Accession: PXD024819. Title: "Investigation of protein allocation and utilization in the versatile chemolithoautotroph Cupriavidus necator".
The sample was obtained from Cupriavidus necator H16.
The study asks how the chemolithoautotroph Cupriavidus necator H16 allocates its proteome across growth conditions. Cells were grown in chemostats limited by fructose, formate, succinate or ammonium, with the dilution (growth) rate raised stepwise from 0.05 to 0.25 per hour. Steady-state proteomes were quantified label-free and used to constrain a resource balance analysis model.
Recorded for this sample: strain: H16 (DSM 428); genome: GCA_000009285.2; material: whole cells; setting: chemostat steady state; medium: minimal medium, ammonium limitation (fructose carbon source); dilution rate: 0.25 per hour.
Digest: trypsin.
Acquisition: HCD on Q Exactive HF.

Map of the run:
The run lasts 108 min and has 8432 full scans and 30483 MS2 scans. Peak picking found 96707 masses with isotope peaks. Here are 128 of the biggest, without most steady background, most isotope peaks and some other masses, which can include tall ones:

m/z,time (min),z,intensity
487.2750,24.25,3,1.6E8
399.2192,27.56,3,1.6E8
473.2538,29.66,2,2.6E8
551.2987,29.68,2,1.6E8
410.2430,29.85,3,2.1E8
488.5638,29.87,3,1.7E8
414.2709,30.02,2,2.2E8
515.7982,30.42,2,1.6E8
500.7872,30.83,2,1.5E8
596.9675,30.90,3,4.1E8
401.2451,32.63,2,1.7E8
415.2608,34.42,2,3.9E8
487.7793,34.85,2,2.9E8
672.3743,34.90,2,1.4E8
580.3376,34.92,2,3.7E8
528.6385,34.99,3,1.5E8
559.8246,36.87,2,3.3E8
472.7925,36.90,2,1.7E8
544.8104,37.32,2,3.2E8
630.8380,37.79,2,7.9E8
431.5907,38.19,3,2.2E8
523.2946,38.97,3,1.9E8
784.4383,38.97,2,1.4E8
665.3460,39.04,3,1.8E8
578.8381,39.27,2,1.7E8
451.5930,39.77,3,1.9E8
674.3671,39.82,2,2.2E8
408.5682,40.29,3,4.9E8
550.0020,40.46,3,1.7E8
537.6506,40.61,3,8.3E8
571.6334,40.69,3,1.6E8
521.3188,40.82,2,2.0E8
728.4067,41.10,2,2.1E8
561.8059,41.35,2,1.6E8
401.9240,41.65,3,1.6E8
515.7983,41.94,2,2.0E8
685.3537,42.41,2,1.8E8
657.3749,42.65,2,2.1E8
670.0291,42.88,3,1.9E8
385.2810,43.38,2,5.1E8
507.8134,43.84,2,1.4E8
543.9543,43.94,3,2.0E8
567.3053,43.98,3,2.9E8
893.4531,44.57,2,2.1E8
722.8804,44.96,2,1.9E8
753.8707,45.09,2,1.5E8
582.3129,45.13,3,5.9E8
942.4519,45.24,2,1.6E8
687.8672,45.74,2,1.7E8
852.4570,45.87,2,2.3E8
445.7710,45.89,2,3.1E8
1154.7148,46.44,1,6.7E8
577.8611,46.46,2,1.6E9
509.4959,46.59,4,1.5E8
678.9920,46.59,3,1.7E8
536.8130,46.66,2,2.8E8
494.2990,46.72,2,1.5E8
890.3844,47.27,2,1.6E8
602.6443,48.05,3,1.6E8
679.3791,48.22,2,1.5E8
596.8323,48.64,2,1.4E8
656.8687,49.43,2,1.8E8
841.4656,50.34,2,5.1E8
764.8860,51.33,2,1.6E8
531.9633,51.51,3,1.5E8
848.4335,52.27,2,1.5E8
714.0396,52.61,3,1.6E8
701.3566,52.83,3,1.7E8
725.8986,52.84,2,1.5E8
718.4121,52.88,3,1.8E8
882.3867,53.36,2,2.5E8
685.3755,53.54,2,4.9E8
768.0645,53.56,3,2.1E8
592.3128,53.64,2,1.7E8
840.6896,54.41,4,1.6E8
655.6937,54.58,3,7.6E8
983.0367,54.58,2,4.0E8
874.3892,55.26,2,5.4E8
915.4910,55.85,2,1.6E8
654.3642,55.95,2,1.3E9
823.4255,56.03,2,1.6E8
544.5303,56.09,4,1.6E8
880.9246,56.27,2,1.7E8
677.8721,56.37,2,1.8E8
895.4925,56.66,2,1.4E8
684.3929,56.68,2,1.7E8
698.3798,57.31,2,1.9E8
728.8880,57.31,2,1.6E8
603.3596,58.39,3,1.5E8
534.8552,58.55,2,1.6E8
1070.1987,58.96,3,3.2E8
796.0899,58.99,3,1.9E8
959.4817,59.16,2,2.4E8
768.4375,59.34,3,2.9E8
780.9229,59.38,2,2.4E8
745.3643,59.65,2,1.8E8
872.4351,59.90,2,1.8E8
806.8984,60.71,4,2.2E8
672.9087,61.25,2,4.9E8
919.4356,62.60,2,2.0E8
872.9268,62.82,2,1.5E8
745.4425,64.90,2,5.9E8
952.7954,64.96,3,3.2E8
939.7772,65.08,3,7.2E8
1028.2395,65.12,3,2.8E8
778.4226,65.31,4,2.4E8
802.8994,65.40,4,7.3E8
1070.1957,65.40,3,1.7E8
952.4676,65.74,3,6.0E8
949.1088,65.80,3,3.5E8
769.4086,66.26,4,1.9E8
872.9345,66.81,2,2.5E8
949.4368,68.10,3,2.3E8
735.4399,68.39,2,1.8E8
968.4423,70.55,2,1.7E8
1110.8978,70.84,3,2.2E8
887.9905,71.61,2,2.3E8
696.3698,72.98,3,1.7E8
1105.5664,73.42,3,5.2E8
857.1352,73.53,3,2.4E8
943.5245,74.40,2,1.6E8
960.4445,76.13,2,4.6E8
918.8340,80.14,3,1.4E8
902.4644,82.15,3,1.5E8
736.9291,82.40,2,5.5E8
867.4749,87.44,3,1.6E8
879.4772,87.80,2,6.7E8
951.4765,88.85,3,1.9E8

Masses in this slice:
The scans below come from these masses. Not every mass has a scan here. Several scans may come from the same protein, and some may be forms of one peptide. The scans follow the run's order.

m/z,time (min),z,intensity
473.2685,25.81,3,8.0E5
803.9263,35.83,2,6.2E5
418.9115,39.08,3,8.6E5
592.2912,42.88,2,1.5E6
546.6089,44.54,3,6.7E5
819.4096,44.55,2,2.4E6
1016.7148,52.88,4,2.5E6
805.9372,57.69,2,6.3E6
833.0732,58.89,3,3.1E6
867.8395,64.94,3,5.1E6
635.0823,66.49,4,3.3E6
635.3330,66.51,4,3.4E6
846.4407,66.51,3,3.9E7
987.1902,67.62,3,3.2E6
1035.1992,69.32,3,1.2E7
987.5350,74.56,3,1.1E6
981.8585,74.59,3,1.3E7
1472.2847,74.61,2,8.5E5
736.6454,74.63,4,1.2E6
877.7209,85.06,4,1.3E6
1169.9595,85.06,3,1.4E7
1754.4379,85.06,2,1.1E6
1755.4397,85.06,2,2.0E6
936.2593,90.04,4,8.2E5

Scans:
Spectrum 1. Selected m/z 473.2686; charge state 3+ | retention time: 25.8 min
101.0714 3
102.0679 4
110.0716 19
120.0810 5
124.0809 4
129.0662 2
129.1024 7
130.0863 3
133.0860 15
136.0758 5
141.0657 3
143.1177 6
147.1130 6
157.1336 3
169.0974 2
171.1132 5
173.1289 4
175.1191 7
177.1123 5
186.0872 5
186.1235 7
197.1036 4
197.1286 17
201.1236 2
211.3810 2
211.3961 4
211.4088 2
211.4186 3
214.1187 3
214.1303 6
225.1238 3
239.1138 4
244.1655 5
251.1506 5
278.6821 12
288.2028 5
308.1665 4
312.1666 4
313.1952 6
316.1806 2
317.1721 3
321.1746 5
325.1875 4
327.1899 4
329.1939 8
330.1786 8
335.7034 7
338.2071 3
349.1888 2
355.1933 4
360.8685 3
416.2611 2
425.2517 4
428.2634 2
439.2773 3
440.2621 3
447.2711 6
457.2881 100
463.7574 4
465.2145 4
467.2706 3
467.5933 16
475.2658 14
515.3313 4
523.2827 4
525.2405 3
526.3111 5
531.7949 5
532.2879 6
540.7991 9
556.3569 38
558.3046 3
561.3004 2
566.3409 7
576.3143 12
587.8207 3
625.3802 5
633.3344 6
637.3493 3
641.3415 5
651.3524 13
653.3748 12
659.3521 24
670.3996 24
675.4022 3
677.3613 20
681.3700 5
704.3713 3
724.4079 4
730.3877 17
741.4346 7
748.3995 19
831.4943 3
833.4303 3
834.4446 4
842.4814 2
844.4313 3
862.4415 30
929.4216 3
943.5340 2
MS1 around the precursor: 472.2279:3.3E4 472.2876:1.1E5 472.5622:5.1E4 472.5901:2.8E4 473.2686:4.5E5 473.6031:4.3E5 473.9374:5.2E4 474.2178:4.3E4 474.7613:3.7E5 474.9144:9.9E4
Fragment ions:
y_1 147.11
y_2 244.17
y_4 457.29
y_5 556.36
y_5++ 278.68
y_6 670.40
y_6++ 335.70
y_7 741.43
y_8 842.48
y_9 943.53
y_10++ 540.80
y_10+++ 360.87
b_2 225.12
b_3 338.21
b_4 475.27
b_5 576.31
b_6 677.36
b_7 748.40
b_8 862.44
b_11++ 587.82
y_1-H2O 129.10
y_1-NH3 130.09
y_4-H2O 439.28
y_4-NH3 440.26
y_6-NH3 653.37
y_6-NH3++ 327.19
y_7-NH3 724.41
y_9-NH3++ 463.76
y_10-H2O++ 531.79
y_10-NH3++ 532.29
b_5-H2O 558.30
b_6-H2O 659.35
b_6-H2O++ 330.18
b_7-H2O 730.39
b_8-H2O 844.43
a_2 197.13
a_4 447.27
a_8 834.44
p-NH3+++ 467.59
internal-AN 186.09
internal-NV-CO 186.12
internal-NV 214.12
internal-GR 214.13
internal-HT 239.11
internal-IH 251.15
Imm-Q 101.07
Imm-H 110.07
Possible identities:
* [Gln->pyro-Glu]-QIIHTTANVGRPK [near certain]

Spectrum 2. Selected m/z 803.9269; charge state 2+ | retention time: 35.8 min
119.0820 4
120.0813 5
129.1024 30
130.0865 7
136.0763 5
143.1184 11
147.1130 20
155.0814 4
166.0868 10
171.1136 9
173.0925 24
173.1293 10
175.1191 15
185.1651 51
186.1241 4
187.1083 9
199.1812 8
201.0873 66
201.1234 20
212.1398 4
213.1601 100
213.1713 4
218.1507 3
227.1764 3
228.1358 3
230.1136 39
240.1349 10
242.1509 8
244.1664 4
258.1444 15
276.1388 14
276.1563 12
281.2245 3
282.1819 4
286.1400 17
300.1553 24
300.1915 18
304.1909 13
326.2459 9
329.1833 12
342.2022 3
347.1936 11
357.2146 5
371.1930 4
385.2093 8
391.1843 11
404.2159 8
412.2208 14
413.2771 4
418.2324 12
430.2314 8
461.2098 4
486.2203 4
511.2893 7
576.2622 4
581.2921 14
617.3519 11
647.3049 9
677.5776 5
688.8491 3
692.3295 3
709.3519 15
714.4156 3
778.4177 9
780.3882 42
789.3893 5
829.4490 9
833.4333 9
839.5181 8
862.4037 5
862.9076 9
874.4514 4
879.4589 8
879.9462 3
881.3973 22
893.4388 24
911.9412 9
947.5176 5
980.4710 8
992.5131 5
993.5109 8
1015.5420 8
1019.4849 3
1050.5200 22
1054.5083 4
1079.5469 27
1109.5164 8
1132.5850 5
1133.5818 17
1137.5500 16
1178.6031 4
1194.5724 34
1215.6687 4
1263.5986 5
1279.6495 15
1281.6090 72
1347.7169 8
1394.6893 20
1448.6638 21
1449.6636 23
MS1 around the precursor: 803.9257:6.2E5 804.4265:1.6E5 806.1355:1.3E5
Fragment ions:
y_1 147.11
y_2 276.16
y_3 347.19
y_4 418.23
y_5 581.29
y_6 709.35
y_7 780.39
y_8 879.46
y_9 993.51
y_10 1050.52
y_11 1137.55
y_12 1194.57
y_13 1281.61
y_14 1394.69
b_2 213.16
b_3 326.25
b_4 413.28
y_1-H2O 129.10
y_1-NH3 130.09
y_2-H2O 258.14
y_3-H2O 329.18
y_6-NH3 692.33
y_13-H2O 1263.60
y_14-H2O++ 688.85
a_2 185.17
Imm-Y 136.08
Possible identities:
* VLISGSGNVAQYAAEK [near certain]

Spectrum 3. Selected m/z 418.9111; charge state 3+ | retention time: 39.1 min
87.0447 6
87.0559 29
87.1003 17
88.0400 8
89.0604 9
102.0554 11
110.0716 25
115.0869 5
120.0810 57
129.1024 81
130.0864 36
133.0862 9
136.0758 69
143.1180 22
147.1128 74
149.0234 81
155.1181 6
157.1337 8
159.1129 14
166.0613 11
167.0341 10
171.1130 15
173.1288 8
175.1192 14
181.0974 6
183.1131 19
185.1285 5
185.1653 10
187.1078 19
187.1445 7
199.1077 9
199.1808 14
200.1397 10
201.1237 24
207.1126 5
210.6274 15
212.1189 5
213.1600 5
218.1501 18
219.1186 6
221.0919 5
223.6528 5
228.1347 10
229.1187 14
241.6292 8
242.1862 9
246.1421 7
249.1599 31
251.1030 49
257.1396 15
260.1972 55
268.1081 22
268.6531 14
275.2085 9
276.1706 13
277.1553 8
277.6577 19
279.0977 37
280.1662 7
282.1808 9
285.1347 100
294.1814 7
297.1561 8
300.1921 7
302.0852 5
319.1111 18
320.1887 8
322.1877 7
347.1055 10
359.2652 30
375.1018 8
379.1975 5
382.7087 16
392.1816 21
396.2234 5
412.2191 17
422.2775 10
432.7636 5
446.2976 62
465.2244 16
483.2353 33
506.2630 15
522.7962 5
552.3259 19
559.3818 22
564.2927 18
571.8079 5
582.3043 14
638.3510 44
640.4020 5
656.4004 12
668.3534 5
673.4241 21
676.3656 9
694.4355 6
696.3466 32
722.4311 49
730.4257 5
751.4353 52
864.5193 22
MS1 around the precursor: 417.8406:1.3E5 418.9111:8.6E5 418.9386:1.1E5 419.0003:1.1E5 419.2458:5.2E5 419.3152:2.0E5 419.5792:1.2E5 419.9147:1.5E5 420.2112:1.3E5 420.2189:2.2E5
Fragment ions:
y_1 147.11
y_2 260.20
y_3 359.27
y_4 446.30
y_4++ 223.65
y_5 559.38
y_6 673.42
b_2 285.13
b_4 483.24
b_5 582.30
b_6 696.35
y_1-H2O 129.10
y_1-NH3 130.09
y_2-H2O 242.19
y_6-NH3 656.40
b_4-H2O 465.22
b_5-H2O 564.29
a_2 257.14
a_6 668.35
internal-LSV-H2O 282.18
internal-LSV 300.19
internal-PTVN 412.22
Imm-N 87.06
Imm-H 110.07
Imm-F 120.08
Possible identities:
* FHPTVNLSVLK [near certain]

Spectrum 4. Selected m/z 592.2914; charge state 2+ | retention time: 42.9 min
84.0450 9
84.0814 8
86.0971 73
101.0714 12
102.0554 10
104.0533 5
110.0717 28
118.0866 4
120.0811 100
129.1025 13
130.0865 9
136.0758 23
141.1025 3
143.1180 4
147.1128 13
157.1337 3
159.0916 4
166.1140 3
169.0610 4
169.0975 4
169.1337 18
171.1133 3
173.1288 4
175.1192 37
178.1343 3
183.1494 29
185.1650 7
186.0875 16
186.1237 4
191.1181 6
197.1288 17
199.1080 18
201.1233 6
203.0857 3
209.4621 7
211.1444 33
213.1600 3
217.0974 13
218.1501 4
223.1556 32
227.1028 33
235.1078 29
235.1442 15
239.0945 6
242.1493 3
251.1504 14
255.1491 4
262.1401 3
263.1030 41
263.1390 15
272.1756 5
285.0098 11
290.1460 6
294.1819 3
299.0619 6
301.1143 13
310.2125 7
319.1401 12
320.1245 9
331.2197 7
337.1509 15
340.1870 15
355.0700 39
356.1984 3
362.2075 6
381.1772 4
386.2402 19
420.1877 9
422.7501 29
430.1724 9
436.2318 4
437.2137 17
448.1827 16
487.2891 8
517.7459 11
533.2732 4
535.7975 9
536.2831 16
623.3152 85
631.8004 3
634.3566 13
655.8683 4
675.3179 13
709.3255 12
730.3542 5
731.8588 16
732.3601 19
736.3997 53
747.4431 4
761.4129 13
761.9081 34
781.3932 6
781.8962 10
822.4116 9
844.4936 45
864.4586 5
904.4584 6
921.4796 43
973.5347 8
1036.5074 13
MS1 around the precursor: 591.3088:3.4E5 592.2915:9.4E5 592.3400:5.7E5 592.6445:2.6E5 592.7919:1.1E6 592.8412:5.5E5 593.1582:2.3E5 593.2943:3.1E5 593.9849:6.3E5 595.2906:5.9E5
Fragment ions:
y_1 175.12
y_2 290.15
y_3 437.21
y_4 536.28
y_5 623.32
y_6 736.40
y_7 864.46
y_8 921.48
y_9 1036.51
b_2 263.10
b_3 320.12
b_4 448.18
y_3-NH3 420.19
y_8-NH3 904.46
b_4-H2O 430.17
a_2 235.11
internal-DGQ 301.11
Imm-Q-NH3 84.05
Imm-L/I 86.10
Imm-Q 101.07
Imm-F 120.08
Possible identities:
* FDGQISVFDR [near certain]

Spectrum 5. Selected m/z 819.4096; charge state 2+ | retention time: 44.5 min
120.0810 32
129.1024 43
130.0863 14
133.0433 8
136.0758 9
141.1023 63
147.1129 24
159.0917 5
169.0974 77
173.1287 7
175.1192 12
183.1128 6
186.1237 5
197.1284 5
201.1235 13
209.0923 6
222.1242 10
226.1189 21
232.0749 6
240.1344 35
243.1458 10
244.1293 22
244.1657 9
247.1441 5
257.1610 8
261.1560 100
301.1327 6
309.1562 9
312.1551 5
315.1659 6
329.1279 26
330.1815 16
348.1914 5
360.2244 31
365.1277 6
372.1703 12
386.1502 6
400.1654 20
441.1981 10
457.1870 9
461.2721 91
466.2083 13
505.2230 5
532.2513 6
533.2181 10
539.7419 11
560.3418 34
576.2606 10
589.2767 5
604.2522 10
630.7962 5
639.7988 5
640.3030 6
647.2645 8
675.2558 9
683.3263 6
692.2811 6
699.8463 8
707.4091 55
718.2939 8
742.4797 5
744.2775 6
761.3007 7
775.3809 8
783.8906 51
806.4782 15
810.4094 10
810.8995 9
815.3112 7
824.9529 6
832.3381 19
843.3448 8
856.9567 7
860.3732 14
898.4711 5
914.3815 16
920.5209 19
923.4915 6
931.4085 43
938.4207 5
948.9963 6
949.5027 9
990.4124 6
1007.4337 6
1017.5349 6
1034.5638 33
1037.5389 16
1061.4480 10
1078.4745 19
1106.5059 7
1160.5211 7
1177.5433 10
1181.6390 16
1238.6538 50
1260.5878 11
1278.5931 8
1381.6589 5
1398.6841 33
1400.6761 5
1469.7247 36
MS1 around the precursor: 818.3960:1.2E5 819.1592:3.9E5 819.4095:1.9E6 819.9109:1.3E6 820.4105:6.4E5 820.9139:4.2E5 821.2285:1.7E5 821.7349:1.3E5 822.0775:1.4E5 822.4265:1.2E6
Fragment ions:
y_1 147.11
y_2 261.16
y_3 360.22
y_4 461.27
y_5 560.34
y_6 707.41
y_7 806.48
y_8 920.52
y_9 1034.56
y_10 1181.64
y_11 1238.65
y_12 1398.68
y_12++ 699.85
y_13 1469.72
y_14++ 783.89
b_2 169.10
b_3 240.13
b_4 400.17
b_5 457.19
b_6 604.25
b_7 718.29
b_8 832.34
b_9 931.41
b_10 1078.47
b_11 1177.54
b_12 1278.59
y_1-H2O 129.10
y_1-NH3 130.09
y_2-H2O 243.15
y_2-NH3 244.13
y_9-NH3 1017.53
y_12-NH3 1381.66
y_14-NH3++ 775.38
b_3-H2O 222.12
b_8-NH3 815.31
b_9-NH3 914.38
b_10-NH3 1061.45
b_11-NH3 1160.52
b_12-H2O 1260.59
a_2 141.10
a_4 372.17
a_6 576.26
p-H2O++ 810.41
p-NH3++ 810.90
internal-VT-CO 173.13
internal-VT-H2O 183.11
internal-VT 201.12
internal-AC[Carbamidomethyl] 232.07
internal-VF 247.14
internal-TVN 315.17
internal-PAC[Carbamidomethyl] 329.13
internal-FVT-H2O 330.18
internal-FVT 348.19
internal-C[Carbamidomethyl]GF 365.13
internal-PAC[Carbamidomethyl]G 386.15
internal-PAC[Carbamidomethyl]GF 533.22
internal-PAC[Carbamidomethyl]GFN 647.26
Imm-F 120.08
Imm-C(cam) 133.04
Possible identities:
* APAC[Carbamidomethyl]GFNNVFVTVNK [near certain]

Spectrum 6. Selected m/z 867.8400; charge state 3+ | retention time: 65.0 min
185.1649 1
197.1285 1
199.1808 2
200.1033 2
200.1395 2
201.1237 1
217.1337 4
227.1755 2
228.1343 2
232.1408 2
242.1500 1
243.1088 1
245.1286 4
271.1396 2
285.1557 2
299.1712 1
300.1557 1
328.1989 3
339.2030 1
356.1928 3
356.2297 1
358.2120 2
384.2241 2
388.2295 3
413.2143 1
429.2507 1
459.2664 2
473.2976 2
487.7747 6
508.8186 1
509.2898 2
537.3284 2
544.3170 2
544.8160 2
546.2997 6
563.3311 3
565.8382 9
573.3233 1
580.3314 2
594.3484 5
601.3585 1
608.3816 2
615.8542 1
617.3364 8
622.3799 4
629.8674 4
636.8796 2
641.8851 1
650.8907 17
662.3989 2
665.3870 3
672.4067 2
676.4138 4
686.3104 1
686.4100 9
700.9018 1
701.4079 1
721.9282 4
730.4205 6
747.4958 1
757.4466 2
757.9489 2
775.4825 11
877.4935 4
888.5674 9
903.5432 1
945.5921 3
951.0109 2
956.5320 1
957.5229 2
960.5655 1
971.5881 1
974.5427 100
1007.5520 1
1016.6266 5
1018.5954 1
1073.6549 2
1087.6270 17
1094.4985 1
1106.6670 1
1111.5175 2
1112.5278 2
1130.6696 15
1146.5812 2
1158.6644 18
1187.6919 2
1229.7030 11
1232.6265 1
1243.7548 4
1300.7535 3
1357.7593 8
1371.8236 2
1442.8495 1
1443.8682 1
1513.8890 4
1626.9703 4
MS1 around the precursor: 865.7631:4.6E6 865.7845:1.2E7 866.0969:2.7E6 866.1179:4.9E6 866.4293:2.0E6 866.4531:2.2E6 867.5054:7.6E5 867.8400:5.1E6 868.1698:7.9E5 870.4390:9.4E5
Fragment ions:
y_2 232.14
y_4 388.23
y_5 459.27
y_6 546.30
y_7 617.34
y_8 730.42
y_9 877.49
y_10 974.54
y_10++ 487.77
y_11 1087.63
y_11++ 544.32
y_12 1158.66
y_13 1229.70
y_15 1357.76
b_2 227.18
b_6 563.33
b_7 676.41
b_8 775.48
b_9 888.57
b_10 945.59
b_10++ 473.30
b_11 1016.63
b_11++ 508.82
b_12 1073.65
b_12++ 537.33
b_13 1130.67
b_13++ 565.84
b_14 1243.75
b_14++ 622.38
b_15++ 650.89
b_16 1371.82
b_16++ 686.41
b_17 1442.85
b_17++ 721.93
b_18 1513.89
b_18++ 757.45
b_19 1626.97
y_10-H2O 956.53
y_10-NH3 957.52
b_15-H2O++ 641.89
a_2 199.18
p++ 1300.75
internal-GAA 200.10
internal-PF-CO 217.13
internal-GGL 228.13
internal-LAG 242.15
internal-GAGG 243.11
internal-PF 245.13
internal-GAAA 271.14
internal-GGLG 285.16
internal-IGAG 299.17
internal-LPF 358.21
internal-ALPF 429.25
y_11++ 13C 544.82
b_18++ 13C 757.95
Possible identities:
* LLAGHALVIGAGGLGAAALPFLASAGVGR isolated at M+1 [near certain]

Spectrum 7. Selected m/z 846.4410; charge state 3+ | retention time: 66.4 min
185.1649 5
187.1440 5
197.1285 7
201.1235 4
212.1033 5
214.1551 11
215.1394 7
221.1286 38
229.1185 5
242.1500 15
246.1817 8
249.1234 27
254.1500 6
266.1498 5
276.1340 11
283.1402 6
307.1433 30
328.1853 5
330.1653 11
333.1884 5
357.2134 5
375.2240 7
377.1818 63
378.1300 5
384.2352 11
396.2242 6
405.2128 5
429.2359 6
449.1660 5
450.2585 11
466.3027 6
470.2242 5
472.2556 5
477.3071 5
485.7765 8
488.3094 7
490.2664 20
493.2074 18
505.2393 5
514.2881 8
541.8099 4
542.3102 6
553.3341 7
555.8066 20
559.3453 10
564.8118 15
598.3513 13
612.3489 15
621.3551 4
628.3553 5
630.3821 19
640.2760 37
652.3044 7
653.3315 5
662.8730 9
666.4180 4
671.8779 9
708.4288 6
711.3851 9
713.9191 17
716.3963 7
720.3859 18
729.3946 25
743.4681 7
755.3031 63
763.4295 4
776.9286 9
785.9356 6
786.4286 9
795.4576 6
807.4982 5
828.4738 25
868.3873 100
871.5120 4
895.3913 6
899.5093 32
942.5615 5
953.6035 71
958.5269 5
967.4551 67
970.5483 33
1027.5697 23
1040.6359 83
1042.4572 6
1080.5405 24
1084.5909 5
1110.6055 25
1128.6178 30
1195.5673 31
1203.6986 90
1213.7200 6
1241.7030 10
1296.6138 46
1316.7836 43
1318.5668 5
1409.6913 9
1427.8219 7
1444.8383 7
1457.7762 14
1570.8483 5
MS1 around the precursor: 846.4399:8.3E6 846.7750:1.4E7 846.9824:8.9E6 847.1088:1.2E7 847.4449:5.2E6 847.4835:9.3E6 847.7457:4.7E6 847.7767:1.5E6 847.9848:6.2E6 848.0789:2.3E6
Fragment ions:
y_2 307.14
y_4 493.21
y_5 640.28
y_6 755.30
y_7 868.39
y_8 967.46
y_9 1080.54
y_10 1195.57
y_11 1296.61
y_12 1409.69
b_3 384.24
b_5 628.36
b_7 828.47
b_8 899.51
b_8++ 450.26
b_9 970.55
b_9++ 485.78
b_10 1027.57
b_10++ 514.29
b_11 1128.62
b_11++ 564.81
b_12 1241.70
b_12++ 621.36
b_13++ 671.88
b_14 1457.78
b_15 1570.85
b_15++ 785.94
b_11-H2O 1110.61
b_11-H2O++ 555.81
b_12-H2O++ 612.35
b_13-H2O++ 662.87
b_14-H2O++ 720.39
b_15-H2O++ 776.93
a_8 871.51
internal-TL-CO 187.14
internal-TL-H2O 197.13
internal-TV 201.12
internal-TL 215.14
internal-DL 229.12
internal-VAA 242.15
internal-DLV 328.19
internal-LTD 330.17
internal-DFD 378.13
internal-TDLV 429.24
internal-DFDA 449.17
Possible identities:
* INRPFTVAAGTLTDLVLDFDAC[Carbamidomethyl]K [near certain]
Apparently also in the isolation window: TFQLYSPLIAAIEVK/2 at m/z 846.98, with y_2 246.18, b_2 249.12, y_3 375.22, b_3 377.18, y_4 488.31, b_4 490.27, y_5 559.35, y_6 630.38, b_5 653.33, y_7 743.47, y_9 953.60, y_10 1040.64, y_11 1203.70, y_12 1316.78, y_13 1444.84

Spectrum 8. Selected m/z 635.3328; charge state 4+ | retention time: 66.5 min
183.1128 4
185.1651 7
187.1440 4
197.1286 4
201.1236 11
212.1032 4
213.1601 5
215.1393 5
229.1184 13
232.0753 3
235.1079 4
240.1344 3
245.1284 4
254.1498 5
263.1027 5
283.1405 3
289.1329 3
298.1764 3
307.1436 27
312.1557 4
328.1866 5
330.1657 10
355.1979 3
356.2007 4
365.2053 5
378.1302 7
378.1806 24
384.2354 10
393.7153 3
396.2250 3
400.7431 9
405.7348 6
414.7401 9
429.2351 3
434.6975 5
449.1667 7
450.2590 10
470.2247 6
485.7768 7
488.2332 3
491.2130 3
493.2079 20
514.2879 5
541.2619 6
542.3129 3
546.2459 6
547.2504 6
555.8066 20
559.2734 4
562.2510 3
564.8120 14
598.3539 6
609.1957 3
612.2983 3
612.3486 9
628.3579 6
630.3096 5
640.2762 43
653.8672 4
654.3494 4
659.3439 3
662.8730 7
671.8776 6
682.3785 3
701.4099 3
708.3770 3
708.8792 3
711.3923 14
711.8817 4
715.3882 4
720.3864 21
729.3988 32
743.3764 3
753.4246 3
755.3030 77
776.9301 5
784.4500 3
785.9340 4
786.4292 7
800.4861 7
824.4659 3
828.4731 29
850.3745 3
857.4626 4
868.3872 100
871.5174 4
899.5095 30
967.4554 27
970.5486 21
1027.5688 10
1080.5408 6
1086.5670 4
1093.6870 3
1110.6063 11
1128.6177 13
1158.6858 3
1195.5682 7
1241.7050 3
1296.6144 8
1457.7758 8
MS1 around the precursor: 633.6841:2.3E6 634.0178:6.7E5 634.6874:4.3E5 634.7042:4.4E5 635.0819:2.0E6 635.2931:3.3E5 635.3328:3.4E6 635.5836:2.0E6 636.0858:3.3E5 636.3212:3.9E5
Fragment ions:
y_2 307.14
y_3 378.18
y_4 493.21
y_5 640.28
y_6 755.30
y_7 868.39
y_7++ 434.70
y_8 967.46
y_9 1080.54
y_10 1195.57
y_11 1296.61
b_3 384.24
b_5 628.36
b_6 729.40
b_6++ 365.21
b_7 828.47
b_7++ 414.74
b_8 899.51
b_8++ 450.26
b_9 970.55
b_9++ 485.78
b_10 1027.57
b_10++ 514.29
b_11 1128.62
b_11++ 564.81
b_12 1241.71
b_13++ 671.88
b_14 1457.78
b_15++ 785.93
y_2-H2O 289.13
y_7-H2O 850.37
b_6-H2O 711.39
b_6-H2O++ 356.20
b_7-H2O++ 405.73
b_11-H2O 1110.61
b_11-H2O++ 555.81
b_12-H2O++ 612.35
b_13-H2O++ 662.87
b_14-H2O++ 720.39
b_15-H2O++ 776.93
a_6 701.41
a_8 871.52
internal-TV-H2O 183.11
internal-LV-CO 185.17
internal-TL-CO 187.14
internal-TL-H2O 197.13
internal-TV 201.12
internal-LV 213.16
internal-TL 215.14
internal-DL 229.12
internal-AC[Carbamidomethyl] 232.08
internal-DF-CO 235.11
internal-PF 245.13
internal-DF 263.10
internal-LTD-H2O 312.16
internal-DLV 328.19
internal-LTD 330.17
internal-DFD 378.13
internal-TDLV 429.24
internal-DFDA 449.17
internal-LDFD 491.21
b_15++ 13C 786.43
Possible identities:
* INRPFTVAAGTLTDLVLDFDAC[Carbamidomethyl]K isolated at M+1 [near certain]

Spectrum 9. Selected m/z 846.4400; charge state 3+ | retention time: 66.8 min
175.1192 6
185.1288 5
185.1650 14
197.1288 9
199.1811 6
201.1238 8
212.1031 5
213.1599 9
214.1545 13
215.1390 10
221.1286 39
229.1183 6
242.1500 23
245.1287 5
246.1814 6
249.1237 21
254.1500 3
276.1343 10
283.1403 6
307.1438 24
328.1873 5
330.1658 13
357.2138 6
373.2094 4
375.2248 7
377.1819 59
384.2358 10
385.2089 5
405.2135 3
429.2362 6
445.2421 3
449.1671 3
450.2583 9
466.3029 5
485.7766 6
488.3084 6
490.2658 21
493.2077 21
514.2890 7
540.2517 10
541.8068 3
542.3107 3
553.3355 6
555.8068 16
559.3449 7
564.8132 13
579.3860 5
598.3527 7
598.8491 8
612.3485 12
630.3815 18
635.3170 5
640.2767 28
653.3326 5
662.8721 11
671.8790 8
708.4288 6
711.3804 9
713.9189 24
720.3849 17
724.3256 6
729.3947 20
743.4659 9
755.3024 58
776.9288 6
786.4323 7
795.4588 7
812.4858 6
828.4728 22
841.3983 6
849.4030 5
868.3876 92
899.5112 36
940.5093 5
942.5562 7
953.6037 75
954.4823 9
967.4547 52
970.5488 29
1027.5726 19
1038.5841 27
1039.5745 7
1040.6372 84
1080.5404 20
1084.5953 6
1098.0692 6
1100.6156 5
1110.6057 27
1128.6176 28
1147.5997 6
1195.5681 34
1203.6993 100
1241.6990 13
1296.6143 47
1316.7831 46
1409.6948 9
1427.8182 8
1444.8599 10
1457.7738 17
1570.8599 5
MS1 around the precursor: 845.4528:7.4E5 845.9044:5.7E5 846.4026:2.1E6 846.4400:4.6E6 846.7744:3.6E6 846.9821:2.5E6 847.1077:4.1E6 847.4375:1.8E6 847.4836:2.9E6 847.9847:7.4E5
The same precursor as scan 7 and at about the same time. Shared peaks include that scan's y_5, y_6, y_7, y_8, y_9, y_10, y_11 and y_12.
Fragment ions:
y_2 307.14
y_4 493.21
y_5 640.28
y_6 755.30
y_7 868.39
y_8 967.45
y_9 1080.54
y_10 1195.57
y_11 1296.61
y_12 1409.69
b_3 384.24
b_7 828.47
b_8 899.51
b_8++ 450.26
b_9 970.55
b_9++ 485.78
b_10 1027.57
b_10++ 514.29
b_11 1128.62
b_11++ 564.81
b_12 1241.70
b_13++ 671.88
b_14 1457.77
b_15 1570.86
b_11-H2O 1110.61
b_11-H2O++ 555.81
b_12-H2O++ 612.35
b_13-H2O++ 662.87
b_14-H2O++ 720.38
b_15-H2O++ 776.93
b_18-H2O++ 940.51
a_9 942.56
a_11 1100.62
internal-LV-CO 185.17
internal-TL-H2O 197.13
internal-TV 201.12
internal-LV 213.16
internal-TL 215.14
internal-DL 229.12
internal-VAA 242.15
internal-PF 245.13
internal-DLV 328.19
internal-LTD 330.17
internal-GTLT 373.21
internal-TDLV 429.24
internal-PFTV 445.24
internal-DFDA 449.17
Possible identities:
* INRPFTVAAGTLTDLVLDFDAC[Carbamidomethyl]K [near certain]
Apparently also in the isolation window: TFQLYSPLIAAIEVK/2 at m/z 846.98, with y_2 246.18, b_2 249.12, y_3 375.22, b_3 377.18, y_4 488.31, b_4 490.27, y_5 559.34, y_6 630.38, b_5 653.33, y_7 743.47, y_9 953.60, y_10 1040.64, y_11 1203.70, y_12 1316.78

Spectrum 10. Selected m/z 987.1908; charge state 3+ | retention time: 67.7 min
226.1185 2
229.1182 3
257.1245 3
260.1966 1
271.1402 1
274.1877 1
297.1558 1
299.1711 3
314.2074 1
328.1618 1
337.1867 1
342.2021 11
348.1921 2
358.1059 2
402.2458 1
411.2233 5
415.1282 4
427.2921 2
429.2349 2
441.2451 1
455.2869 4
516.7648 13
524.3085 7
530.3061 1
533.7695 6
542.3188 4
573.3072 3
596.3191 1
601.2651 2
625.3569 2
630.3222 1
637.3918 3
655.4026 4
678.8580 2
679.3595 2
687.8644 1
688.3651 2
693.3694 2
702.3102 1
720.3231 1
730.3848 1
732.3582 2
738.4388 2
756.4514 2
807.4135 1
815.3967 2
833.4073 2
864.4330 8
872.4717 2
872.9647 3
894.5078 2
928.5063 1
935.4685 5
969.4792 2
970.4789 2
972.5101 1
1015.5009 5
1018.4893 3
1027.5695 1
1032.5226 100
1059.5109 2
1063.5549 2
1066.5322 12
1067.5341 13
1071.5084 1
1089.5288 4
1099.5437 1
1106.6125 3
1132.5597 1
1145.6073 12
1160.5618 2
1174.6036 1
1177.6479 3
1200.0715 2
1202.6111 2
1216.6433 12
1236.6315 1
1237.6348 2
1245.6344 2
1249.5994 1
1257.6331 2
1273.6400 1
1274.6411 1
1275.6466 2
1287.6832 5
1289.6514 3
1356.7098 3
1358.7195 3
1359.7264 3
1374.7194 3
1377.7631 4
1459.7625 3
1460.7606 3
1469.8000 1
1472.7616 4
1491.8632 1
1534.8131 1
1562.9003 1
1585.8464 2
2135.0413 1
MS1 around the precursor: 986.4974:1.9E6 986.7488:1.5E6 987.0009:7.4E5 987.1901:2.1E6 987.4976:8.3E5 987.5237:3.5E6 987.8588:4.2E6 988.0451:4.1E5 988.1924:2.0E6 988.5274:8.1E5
Fragment ions:
y_2 274.19
y_3 402.25
y_4 530.31
y_5 693.37
y_6 807.41
y_7 864.43
y_8 935.47
y_9 1032.52
y_9++ 516.76
y_10 1145.61
y_10++ 573.31
y_11 1216.64
y_12 1287.68
y_14 1472.76
y_15 1585.85
b_2 229.12
b_3 342.20
b_4 455.29
b_5 542.32
b_6 655.40
b_7 756.45
b_9 928.51
b_10 1027.57
b_11 1174.60
b_12 1275.65
b_13 1374.72
y_9-NH3 1015.50
b_5-H2O 524.31
b_6-H2O 637.39
b_7-H2O 738.44
b_12-H2O 1257.63
b_13-H2O 1356.71
b_14-H2O 1469.80
a_3 314.21
a_4 427.29
internal-PAG 226.12
internal-QQ 257.12
internal-QAA 271.14
internal-LGQ 299.17
internal-GQAA 328.16
internal-DLLS 429.23
Possible identities:
* IDLLSLTN[Deamidated]GVM[Oxidation]TVLGQAALPAGNYQQVR [very likely]

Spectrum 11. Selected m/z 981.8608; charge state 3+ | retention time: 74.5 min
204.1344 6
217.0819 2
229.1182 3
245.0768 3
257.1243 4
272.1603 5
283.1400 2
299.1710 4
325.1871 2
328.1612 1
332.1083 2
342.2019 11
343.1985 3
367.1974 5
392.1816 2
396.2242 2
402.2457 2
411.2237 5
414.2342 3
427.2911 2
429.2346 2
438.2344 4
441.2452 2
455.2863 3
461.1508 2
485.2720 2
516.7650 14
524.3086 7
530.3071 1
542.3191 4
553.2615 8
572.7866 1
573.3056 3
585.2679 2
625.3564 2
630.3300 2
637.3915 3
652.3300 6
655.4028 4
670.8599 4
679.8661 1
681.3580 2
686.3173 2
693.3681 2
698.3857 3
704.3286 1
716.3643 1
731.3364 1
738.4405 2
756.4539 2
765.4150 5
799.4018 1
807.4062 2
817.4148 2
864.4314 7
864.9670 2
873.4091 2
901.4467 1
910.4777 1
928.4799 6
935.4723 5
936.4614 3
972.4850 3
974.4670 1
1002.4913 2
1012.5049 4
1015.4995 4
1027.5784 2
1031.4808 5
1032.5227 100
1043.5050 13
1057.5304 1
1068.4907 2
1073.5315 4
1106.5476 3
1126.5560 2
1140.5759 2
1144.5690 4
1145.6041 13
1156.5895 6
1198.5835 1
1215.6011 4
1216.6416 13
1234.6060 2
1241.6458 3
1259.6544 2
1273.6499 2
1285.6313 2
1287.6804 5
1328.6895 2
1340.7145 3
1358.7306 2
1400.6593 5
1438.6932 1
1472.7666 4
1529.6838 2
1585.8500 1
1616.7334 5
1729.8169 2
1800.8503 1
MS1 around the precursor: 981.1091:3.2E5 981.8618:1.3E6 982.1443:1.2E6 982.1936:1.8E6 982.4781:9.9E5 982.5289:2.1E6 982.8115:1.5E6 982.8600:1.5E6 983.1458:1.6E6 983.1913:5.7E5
Against scan 10, this peptide measures about 15.99 Da lighter. Shared peaks include scan 10's y_9, y_9++, y_10, y_10++, y_11, y_12, y_14 and y_15. Moved by the same mass: that scan's b_12 to 1259.65, b_13 to 1358.73.
Fragment ions:
y_3 402.25
y_4 530.31
y_5 693.37
y_6 807.41
y_7 864.43
y_8 935.47
y_9 1032.52
y_9++ 516.77
y_10 1145.60
y_10++ 573.31
y_11 1216.64
y_12 1287.68
y_14 1472.77
y_15 1585.85
b_2 229.12
b_3 342.20
b_4 455.29
b_5 542.32
b_6 655.40
b_7 756.45
b_10 1027.58
b_12 1259.65
b_13 1358.73
y_9-NH3 1015.50
b_5-H2O 524.31
b_6-H2O 637.39
b_7-H2O 738.44
b_12-H2O 1241.65
b_13-H2O 1340.71
a_4 427.29
internal-TN[Deamidated] 217.08
internal-QQ 257.12
internal-LGQ 299.17
internal-GQAA 328.16
internal-DLLS 429.23
Possible identities:
* IDLLSLTN[Deamidated]GVMTVLGQAALPAGNYQQVR [very likely]

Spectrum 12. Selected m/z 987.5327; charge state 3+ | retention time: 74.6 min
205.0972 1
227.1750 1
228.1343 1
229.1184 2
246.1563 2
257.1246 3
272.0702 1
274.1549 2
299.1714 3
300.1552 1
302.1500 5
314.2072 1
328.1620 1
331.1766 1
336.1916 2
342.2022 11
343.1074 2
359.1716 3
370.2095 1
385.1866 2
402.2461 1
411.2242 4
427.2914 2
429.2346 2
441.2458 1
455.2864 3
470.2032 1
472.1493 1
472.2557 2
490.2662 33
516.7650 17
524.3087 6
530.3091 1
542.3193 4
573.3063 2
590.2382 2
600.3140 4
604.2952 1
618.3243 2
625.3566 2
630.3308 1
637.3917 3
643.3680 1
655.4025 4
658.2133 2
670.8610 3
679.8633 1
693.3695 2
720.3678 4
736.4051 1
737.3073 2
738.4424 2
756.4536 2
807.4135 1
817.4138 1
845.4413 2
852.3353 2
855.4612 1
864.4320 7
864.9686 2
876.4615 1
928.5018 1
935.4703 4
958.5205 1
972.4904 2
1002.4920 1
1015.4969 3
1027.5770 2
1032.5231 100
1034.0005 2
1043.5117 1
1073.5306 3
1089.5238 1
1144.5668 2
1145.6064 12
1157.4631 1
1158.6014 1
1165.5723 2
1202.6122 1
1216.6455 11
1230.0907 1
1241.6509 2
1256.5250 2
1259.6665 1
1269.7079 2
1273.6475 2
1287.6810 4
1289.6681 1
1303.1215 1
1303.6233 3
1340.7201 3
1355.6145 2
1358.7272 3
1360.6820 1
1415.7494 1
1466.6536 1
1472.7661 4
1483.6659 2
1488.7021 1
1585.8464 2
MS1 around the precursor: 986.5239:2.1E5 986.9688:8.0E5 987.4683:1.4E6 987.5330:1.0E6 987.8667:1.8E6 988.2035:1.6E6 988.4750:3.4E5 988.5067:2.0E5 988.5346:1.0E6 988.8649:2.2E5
Fragment ions:
y_3 402.25
y_4 530.31
y_5 693.37
y_6 807.41
y_7 864.43
y_8 935.47
y_9 1032.52
y_9++ 516.77
y_10 1145.61
y_10++ 573.31
y_11 1216.65
y_12 1287.68
y_13 1415.75
y_14 1472.77
y_15 1585.85
b_2 229.12
b_3 342.20
b_4 455.29
b_5 542.32
b_6 655.40
b_7 756.45
y_9-NH3 1015.50
y_11-NH3++ 600.31
b_5-H2O 524.31
b_6-H2O 637.39
b_7-H2O 738.44
a_3 314.21
a_4 427.29
internal-LL 227.18
internal-QV 228.13
internal-QQ 257.12
internal-LGQ 299.17
internal-GQAA 328.16
internal-LGQA 370.21
internal-DLLS 429.23
Possible identities:
* IDLLSLTNGVM[Oxidation]TVLGQAALPAGNYQQVR isolated at M+2 [toss-up]
* IDLLSLTN[Deamidated]GVM[Oxidation]TVLGQAALPAGNYQQVR isolated at M+1 [long shot]

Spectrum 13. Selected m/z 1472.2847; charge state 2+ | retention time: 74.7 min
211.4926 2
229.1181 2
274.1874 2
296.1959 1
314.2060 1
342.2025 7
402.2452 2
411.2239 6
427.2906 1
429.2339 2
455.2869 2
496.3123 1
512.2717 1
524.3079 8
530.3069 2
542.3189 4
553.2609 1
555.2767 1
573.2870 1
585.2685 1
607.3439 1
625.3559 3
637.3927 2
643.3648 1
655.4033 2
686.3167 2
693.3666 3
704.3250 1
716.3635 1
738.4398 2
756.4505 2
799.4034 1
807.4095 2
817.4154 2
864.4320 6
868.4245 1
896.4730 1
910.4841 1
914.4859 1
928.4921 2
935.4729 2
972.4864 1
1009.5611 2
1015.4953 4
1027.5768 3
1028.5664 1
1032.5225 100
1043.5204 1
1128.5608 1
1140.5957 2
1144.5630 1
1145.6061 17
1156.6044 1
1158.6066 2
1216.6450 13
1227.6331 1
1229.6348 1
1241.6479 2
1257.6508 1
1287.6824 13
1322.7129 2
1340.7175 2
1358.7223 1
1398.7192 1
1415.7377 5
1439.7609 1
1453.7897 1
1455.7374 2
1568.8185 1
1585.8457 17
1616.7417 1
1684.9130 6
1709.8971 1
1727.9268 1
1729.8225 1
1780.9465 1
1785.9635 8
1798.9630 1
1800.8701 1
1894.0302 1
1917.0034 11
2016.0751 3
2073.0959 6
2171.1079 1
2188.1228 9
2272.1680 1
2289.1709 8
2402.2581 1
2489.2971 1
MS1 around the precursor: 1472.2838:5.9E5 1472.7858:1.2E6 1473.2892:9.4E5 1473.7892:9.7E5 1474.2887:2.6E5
The same neutral mass as scan 11, in a different charge state and at about the same time. The peaks in common include scan 11's y_6, y_7, y_8, y_9, y_10, y_11, y_12 and y_15.
Fragment ions:
y_2 274.19
y_3 402.25
y_4 530.31
y_5 693.37
y_6 807.41
y_7 864.43
y_8 935.47
y_9 1032.52
y_10 1145.61
y_11 1216.65
y_12 1287.68
y_13 1415.74
y_15 1585.85
y_16 1684.91
y_17 1785.96
y_18 1917.00
y_19 2016.08
y_20 2073.10
y_21 2188.12
y_22 2289.17
y_23 2402.26
y_24 2489.30
b_2 229.12
b_3 342.20
b_4 455.29
b_5 542.32
b_6 655.40
b_7 756.45
b_9 928.49
b_10 1027.58
b_11 1158.61
b_13 1358.72
b_17 1727.93
b_18 1798.96
y_9-NH3 1015.50
y_13-NH3 1398.72
y_14-NH3 1455.74
y_15-NH3 1568.82
y_21-NH3 2171.11
b_5-H2O 524.31
b_6-H2O 637.39
b_7-H2O 738.44
b_9-H2O 910.48
b_10-H2O 1009.56
b_11-H2O 1140.60
b_12-H2O 1241.65
b_13-H2O 1340.72
b_14-H2O 1453.79
b_18-H2O 1780.95
b_19-H2O 1894.03
a_3 314.21
a_4 427.29
internal-DLLS 429.23
Possible identities:
* IDLLSLTN[Deamidated]GVMTVLGQAALPAGNYQQVR [near certain]

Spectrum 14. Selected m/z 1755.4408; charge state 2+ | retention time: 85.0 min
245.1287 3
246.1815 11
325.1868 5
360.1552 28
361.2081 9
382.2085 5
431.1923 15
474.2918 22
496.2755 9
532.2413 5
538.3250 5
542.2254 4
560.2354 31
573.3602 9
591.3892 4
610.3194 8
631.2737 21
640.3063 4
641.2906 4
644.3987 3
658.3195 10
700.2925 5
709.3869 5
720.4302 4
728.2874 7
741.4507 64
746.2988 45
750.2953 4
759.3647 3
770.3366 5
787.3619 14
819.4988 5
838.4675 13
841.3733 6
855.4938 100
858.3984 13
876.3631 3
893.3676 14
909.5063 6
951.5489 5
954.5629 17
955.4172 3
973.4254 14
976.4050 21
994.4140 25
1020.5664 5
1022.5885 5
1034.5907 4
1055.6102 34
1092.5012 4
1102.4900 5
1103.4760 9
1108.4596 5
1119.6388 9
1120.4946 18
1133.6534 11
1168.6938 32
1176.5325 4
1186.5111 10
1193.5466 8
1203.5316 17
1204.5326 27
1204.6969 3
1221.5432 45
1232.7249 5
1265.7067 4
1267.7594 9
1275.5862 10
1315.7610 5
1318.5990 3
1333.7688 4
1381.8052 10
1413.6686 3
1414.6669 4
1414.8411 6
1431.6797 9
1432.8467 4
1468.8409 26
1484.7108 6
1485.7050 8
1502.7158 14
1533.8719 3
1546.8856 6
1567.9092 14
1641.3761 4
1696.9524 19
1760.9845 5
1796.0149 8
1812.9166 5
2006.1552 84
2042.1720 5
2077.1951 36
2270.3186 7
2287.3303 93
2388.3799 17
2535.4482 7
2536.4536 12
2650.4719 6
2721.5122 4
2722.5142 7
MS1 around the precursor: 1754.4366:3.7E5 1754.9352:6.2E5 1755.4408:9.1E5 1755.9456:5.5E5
Fragment ions:
y_2 246.18
y_3 361.21
y_4 474.29
y_5 573.36
y_6 644.40
y_7 741.45
y_8 855.49
y_9 954.56
y_10 1055.61
y_11 1168.69
y_12 1267.76
y_13 1381.81
y_14 1468.84
y_15 1567.91
y_16 1696.95
y_17 1796.01
y_19 2006.16
y_20 2077.20
y_22 2287.33
y_23 2388.38
y_24 2535.45
y_25 2650.47
y_26 2721.51
b_3 325.19
b_6 658.32
b_7 787.36
b_8 858.40
b_9 973.43
b_10 1120.49
b_11 1221.54
b_12 1318.60
b_13 1431.68
b_14 1502.72
y_8-NH3 838.47
y_22-NH3 2270.32
b_6-H2O 640.31
b_6-NH3 641.29
b_7-NH3 770.34
b_8-NH3 841.37
b_9-H2O 955.42
b_10-H2O 1102.49
b_10-NH3 1103.48
b_11-H2O 1203.53
b_13-H2O 1413.67
b_14-H2O 1484.71
a_7 759.36
a_10 1092.50
a_11 1193.55
internal-PF 245.13
internal-PFD 360.16
internal-VNPA 382.21
internal-PFDA 431.19
internal-PAVLD 496.28
internal-PLVEV 538.33
internal-PFDAE 560.24
internal-PIAPLV 591.39
internal-PFDAEA 631.27
b_11-H2O 13C 1204.53
b_13-H2O 13C 1414.67
b_14-H2O 13C 1485.71
y_24 13C 2536.45
y_26 13C 2722.51
Possible identities:
* NLPFDAEADFTPIAPLVEVSNVLTVNPAVLDVK isolated at M+2 [near certain]

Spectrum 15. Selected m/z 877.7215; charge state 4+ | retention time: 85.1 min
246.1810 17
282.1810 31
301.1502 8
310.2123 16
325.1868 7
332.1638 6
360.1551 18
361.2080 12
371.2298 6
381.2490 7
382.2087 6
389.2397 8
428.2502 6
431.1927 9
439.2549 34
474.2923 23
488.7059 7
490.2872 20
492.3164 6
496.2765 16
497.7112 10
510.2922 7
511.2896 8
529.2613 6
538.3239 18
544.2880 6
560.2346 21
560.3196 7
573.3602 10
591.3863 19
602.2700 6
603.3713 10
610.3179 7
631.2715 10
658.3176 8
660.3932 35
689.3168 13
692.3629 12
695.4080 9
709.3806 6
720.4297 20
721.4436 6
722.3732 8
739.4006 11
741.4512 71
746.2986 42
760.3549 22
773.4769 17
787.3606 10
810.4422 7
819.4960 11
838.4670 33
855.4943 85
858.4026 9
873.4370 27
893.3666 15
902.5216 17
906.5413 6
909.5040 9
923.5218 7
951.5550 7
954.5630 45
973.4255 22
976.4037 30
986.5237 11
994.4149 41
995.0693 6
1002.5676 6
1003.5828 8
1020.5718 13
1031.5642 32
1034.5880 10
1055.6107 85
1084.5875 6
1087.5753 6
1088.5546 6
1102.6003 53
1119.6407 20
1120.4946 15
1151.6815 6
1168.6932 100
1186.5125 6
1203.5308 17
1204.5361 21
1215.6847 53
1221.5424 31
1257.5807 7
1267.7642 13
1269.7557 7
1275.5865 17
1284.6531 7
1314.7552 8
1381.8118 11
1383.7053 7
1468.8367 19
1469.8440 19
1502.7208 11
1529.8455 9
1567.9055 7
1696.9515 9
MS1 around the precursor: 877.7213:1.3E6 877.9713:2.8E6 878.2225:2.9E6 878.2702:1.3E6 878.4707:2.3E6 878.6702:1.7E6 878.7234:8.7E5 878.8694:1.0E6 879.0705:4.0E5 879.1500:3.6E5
Fragment ions:
y_2 246.18
y_3 361.21
y_4 474.29
y_5 573.36
y_7 741.45
y_7++ 371.23
y_8 855.49
y_8++ 428.25
y_9 954.56
y_10 1055.61
y_11 1168.69
y_12 1267.76
y_13 1381.81
y_14 1468.84
y_15 1567.91
y_16 1696.95
y_19++ 1003.58
b_3 325.19
b_6 658.32
b_7 787.36
b_8 858.40
b_9 973.43
b_10 1120.49
b_11 1221.54
b_14 1502.72
y_8-NH3 838.47
y_19-NH3++ 995.07
b_11-H2O 1203.53
internal-PIA 282.18
internal-VSN 301.15
internal-PLV 310.21
internal-PFD 360.16
internal-APLV 381.25
internal-VNPA 382.21
internal-PFDA 431.19
internal-PLVE 439.25
internal-PIAPL 492.32
internal-PAVLD 496.28
internal-PLVEV 538.32
internal-PFDAE 560.23
internal-PIAPLV 591.39
internal-PFDAEA 631.27
b_11-H2O 13C 1204.54
y_14 13C 1469.84
Possible identities:
* NLPFDAEADFTPIAPLVEVSNVLTVNPAVLDVK [near certain]

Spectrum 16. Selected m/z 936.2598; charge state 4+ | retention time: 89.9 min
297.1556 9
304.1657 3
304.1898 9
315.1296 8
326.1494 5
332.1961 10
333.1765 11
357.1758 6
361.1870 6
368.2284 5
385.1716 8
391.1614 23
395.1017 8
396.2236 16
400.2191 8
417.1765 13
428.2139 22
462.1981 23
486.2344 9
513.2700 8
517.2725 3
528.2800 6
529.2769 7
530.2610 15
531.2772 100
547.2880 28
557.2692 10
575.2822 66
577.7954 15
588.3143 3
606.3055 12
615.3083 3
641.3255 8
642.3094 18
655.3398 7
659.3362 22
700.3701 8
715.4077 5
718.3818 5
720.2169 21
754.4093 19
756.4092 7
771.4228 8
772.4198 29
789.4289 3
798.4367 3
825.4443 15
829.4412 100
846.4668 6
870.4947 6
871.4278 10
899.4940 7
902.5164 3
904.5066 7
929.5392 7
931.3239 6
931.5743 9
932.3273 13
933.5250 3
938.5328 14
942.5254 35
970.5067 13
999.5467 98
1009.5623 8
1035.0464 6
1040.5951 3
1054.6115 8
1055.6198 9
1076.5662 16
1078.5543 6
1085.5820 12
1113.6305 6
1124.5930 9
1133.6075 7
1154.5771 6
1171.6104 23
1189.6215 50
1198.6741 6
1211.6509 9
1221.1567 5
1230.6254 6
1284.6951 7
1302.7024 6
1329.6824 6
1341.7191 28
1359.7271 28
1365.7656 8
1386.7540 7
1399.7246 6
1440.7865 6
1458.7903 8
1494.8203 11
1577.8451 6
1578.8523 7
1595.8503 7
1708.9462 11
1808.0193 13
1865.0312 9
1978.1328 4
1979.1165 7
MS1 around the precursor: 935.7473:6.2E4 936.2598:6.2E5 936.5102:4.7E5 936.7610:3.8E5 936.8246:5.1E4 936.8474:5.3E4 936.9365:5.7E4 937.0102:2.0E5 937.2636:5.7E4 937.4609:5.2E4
Fragment ions: none made
Possible identities: no peptide assigned

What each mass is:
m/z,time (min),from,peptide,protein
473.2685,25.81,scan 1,[Gln->pyro-Glu]-QIIHTTANVGRPK,thiF
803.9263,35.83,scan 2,VLISGSGNVAQYAAEK,gdhA2
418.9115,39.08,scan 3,FHPTVNLSVLK,gdhA2
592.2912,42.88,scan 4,FDGQISVFDR,thiF
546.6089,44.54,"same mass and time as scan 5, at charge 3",APAC[Carbamidomethyl]GFNNVFVTVNK,DUF4382 domain-containing protein (Q0KFL2)
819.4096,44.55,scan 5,APAC[Carbamidomethyl]GFNNVFVTVNK,DUF4382 domain-containing protein (Q0KFL2)
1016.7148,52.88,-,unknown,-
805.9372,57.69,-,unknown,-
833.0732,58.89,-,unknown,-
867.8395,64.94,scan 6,LLAGHALVIGAGGLGAAALPFLASAGVGR isolated at M+1,thiF
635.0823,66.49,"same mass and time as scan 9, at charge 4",INRPFTVAAGTLTDLVLDFDAC[Carbamidomethyl]K,DUF4382 domain-containing protein (Q0KFL2)
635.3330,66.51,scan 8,INRPFTVAAGTLTDLVLDFDAC[Carbamidomethyl]K isolated at M+1,DUF4382 domain-containing protein (Q0KFL2)
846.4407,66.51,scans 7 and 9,INRPFTVAAGTLTDLVLDFDAC[Carbamidomethyl]K,DUF4382 domain-containing protein (Q0KFL2)
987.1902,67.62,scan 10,IDLLSLTN[Deamidated]GVM[Oxidation]TVLGQAALPAGNYQQVR,DUF4382 domain-containing protein (Q0KFL2)
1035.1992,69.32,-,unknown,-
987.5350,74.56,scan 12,IDLLSLTNGVM[Oxidation]TVLGQAALPAGNYQQVR isolated at M+2 (uncertain),DUF4382 domain-containing protein (Q0KFL2)
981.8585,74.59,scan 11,IDLLSLTN[Deamidated]GVMTVLGQAALPAGNYQQVR,DUF4382 domain-containing protein (Q0KFL2)
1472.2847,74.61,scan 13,IDLLSLTN[Deamidated]GVMTVLGQAALPAGNYQQVR,DUF4382 domain-containing protein (Q0KFL2)
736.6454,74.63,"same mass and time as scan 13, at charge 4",IDLLSLTN[Deamidated]GVMTVLGQAALPAGNYQQVR,DUF4382 domain-containing protein (Q0KFL2)
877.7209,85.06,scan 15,NLPFDAEADFTPIAPLVEVSNVLTVNPAVLDVK,Probable extra-cytoplasmic solute receptor (Q0KE59)
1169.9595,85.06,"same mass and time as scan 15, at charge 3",NLPFDAEADFTPIAPLVEVSNVLTVNPAVLDVK,Probable extra-cytoplasmic solute receptor (Q0KE59)
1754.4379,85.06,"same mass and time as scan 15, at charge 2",NLPFDAEADFTPIAPLVEVSNVLTVNPAVLDVK,Probable extra-cytoplasmic solute receptor (Q0KE59)
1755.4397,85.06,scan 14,NLPFDAEADFTPIAPLVEVSNVLTVNPAVLDVK isolated at M+2,Probable extra-cytoplasmic solute receptor (Q0KE59)
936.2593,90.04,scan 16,unknown,-

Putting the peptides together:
- Scans 1, 4 and 6: 3 peptides of Molybdopterin-synthase adenylyltransferase (thiF, Q0KEU0). These scans cover residues 31-59, 76-88 and 159-168 of its 254 residues.
- Scans 2 and 3: 2 peptides of Glutamate dehydrogenase (gdhA2, Q0JZU7). These scans cover residues 96-106 and 234-249 of its 447 residues.
- Scans 5, 7, 8, 9, 10, 11, 12 and 13: 3 peptides of DUF4382 domain-containing protein (H16_A0057, Q0KFL2). These scans cover residues 45-59, 86-113 and 153-175 of its 399 residues.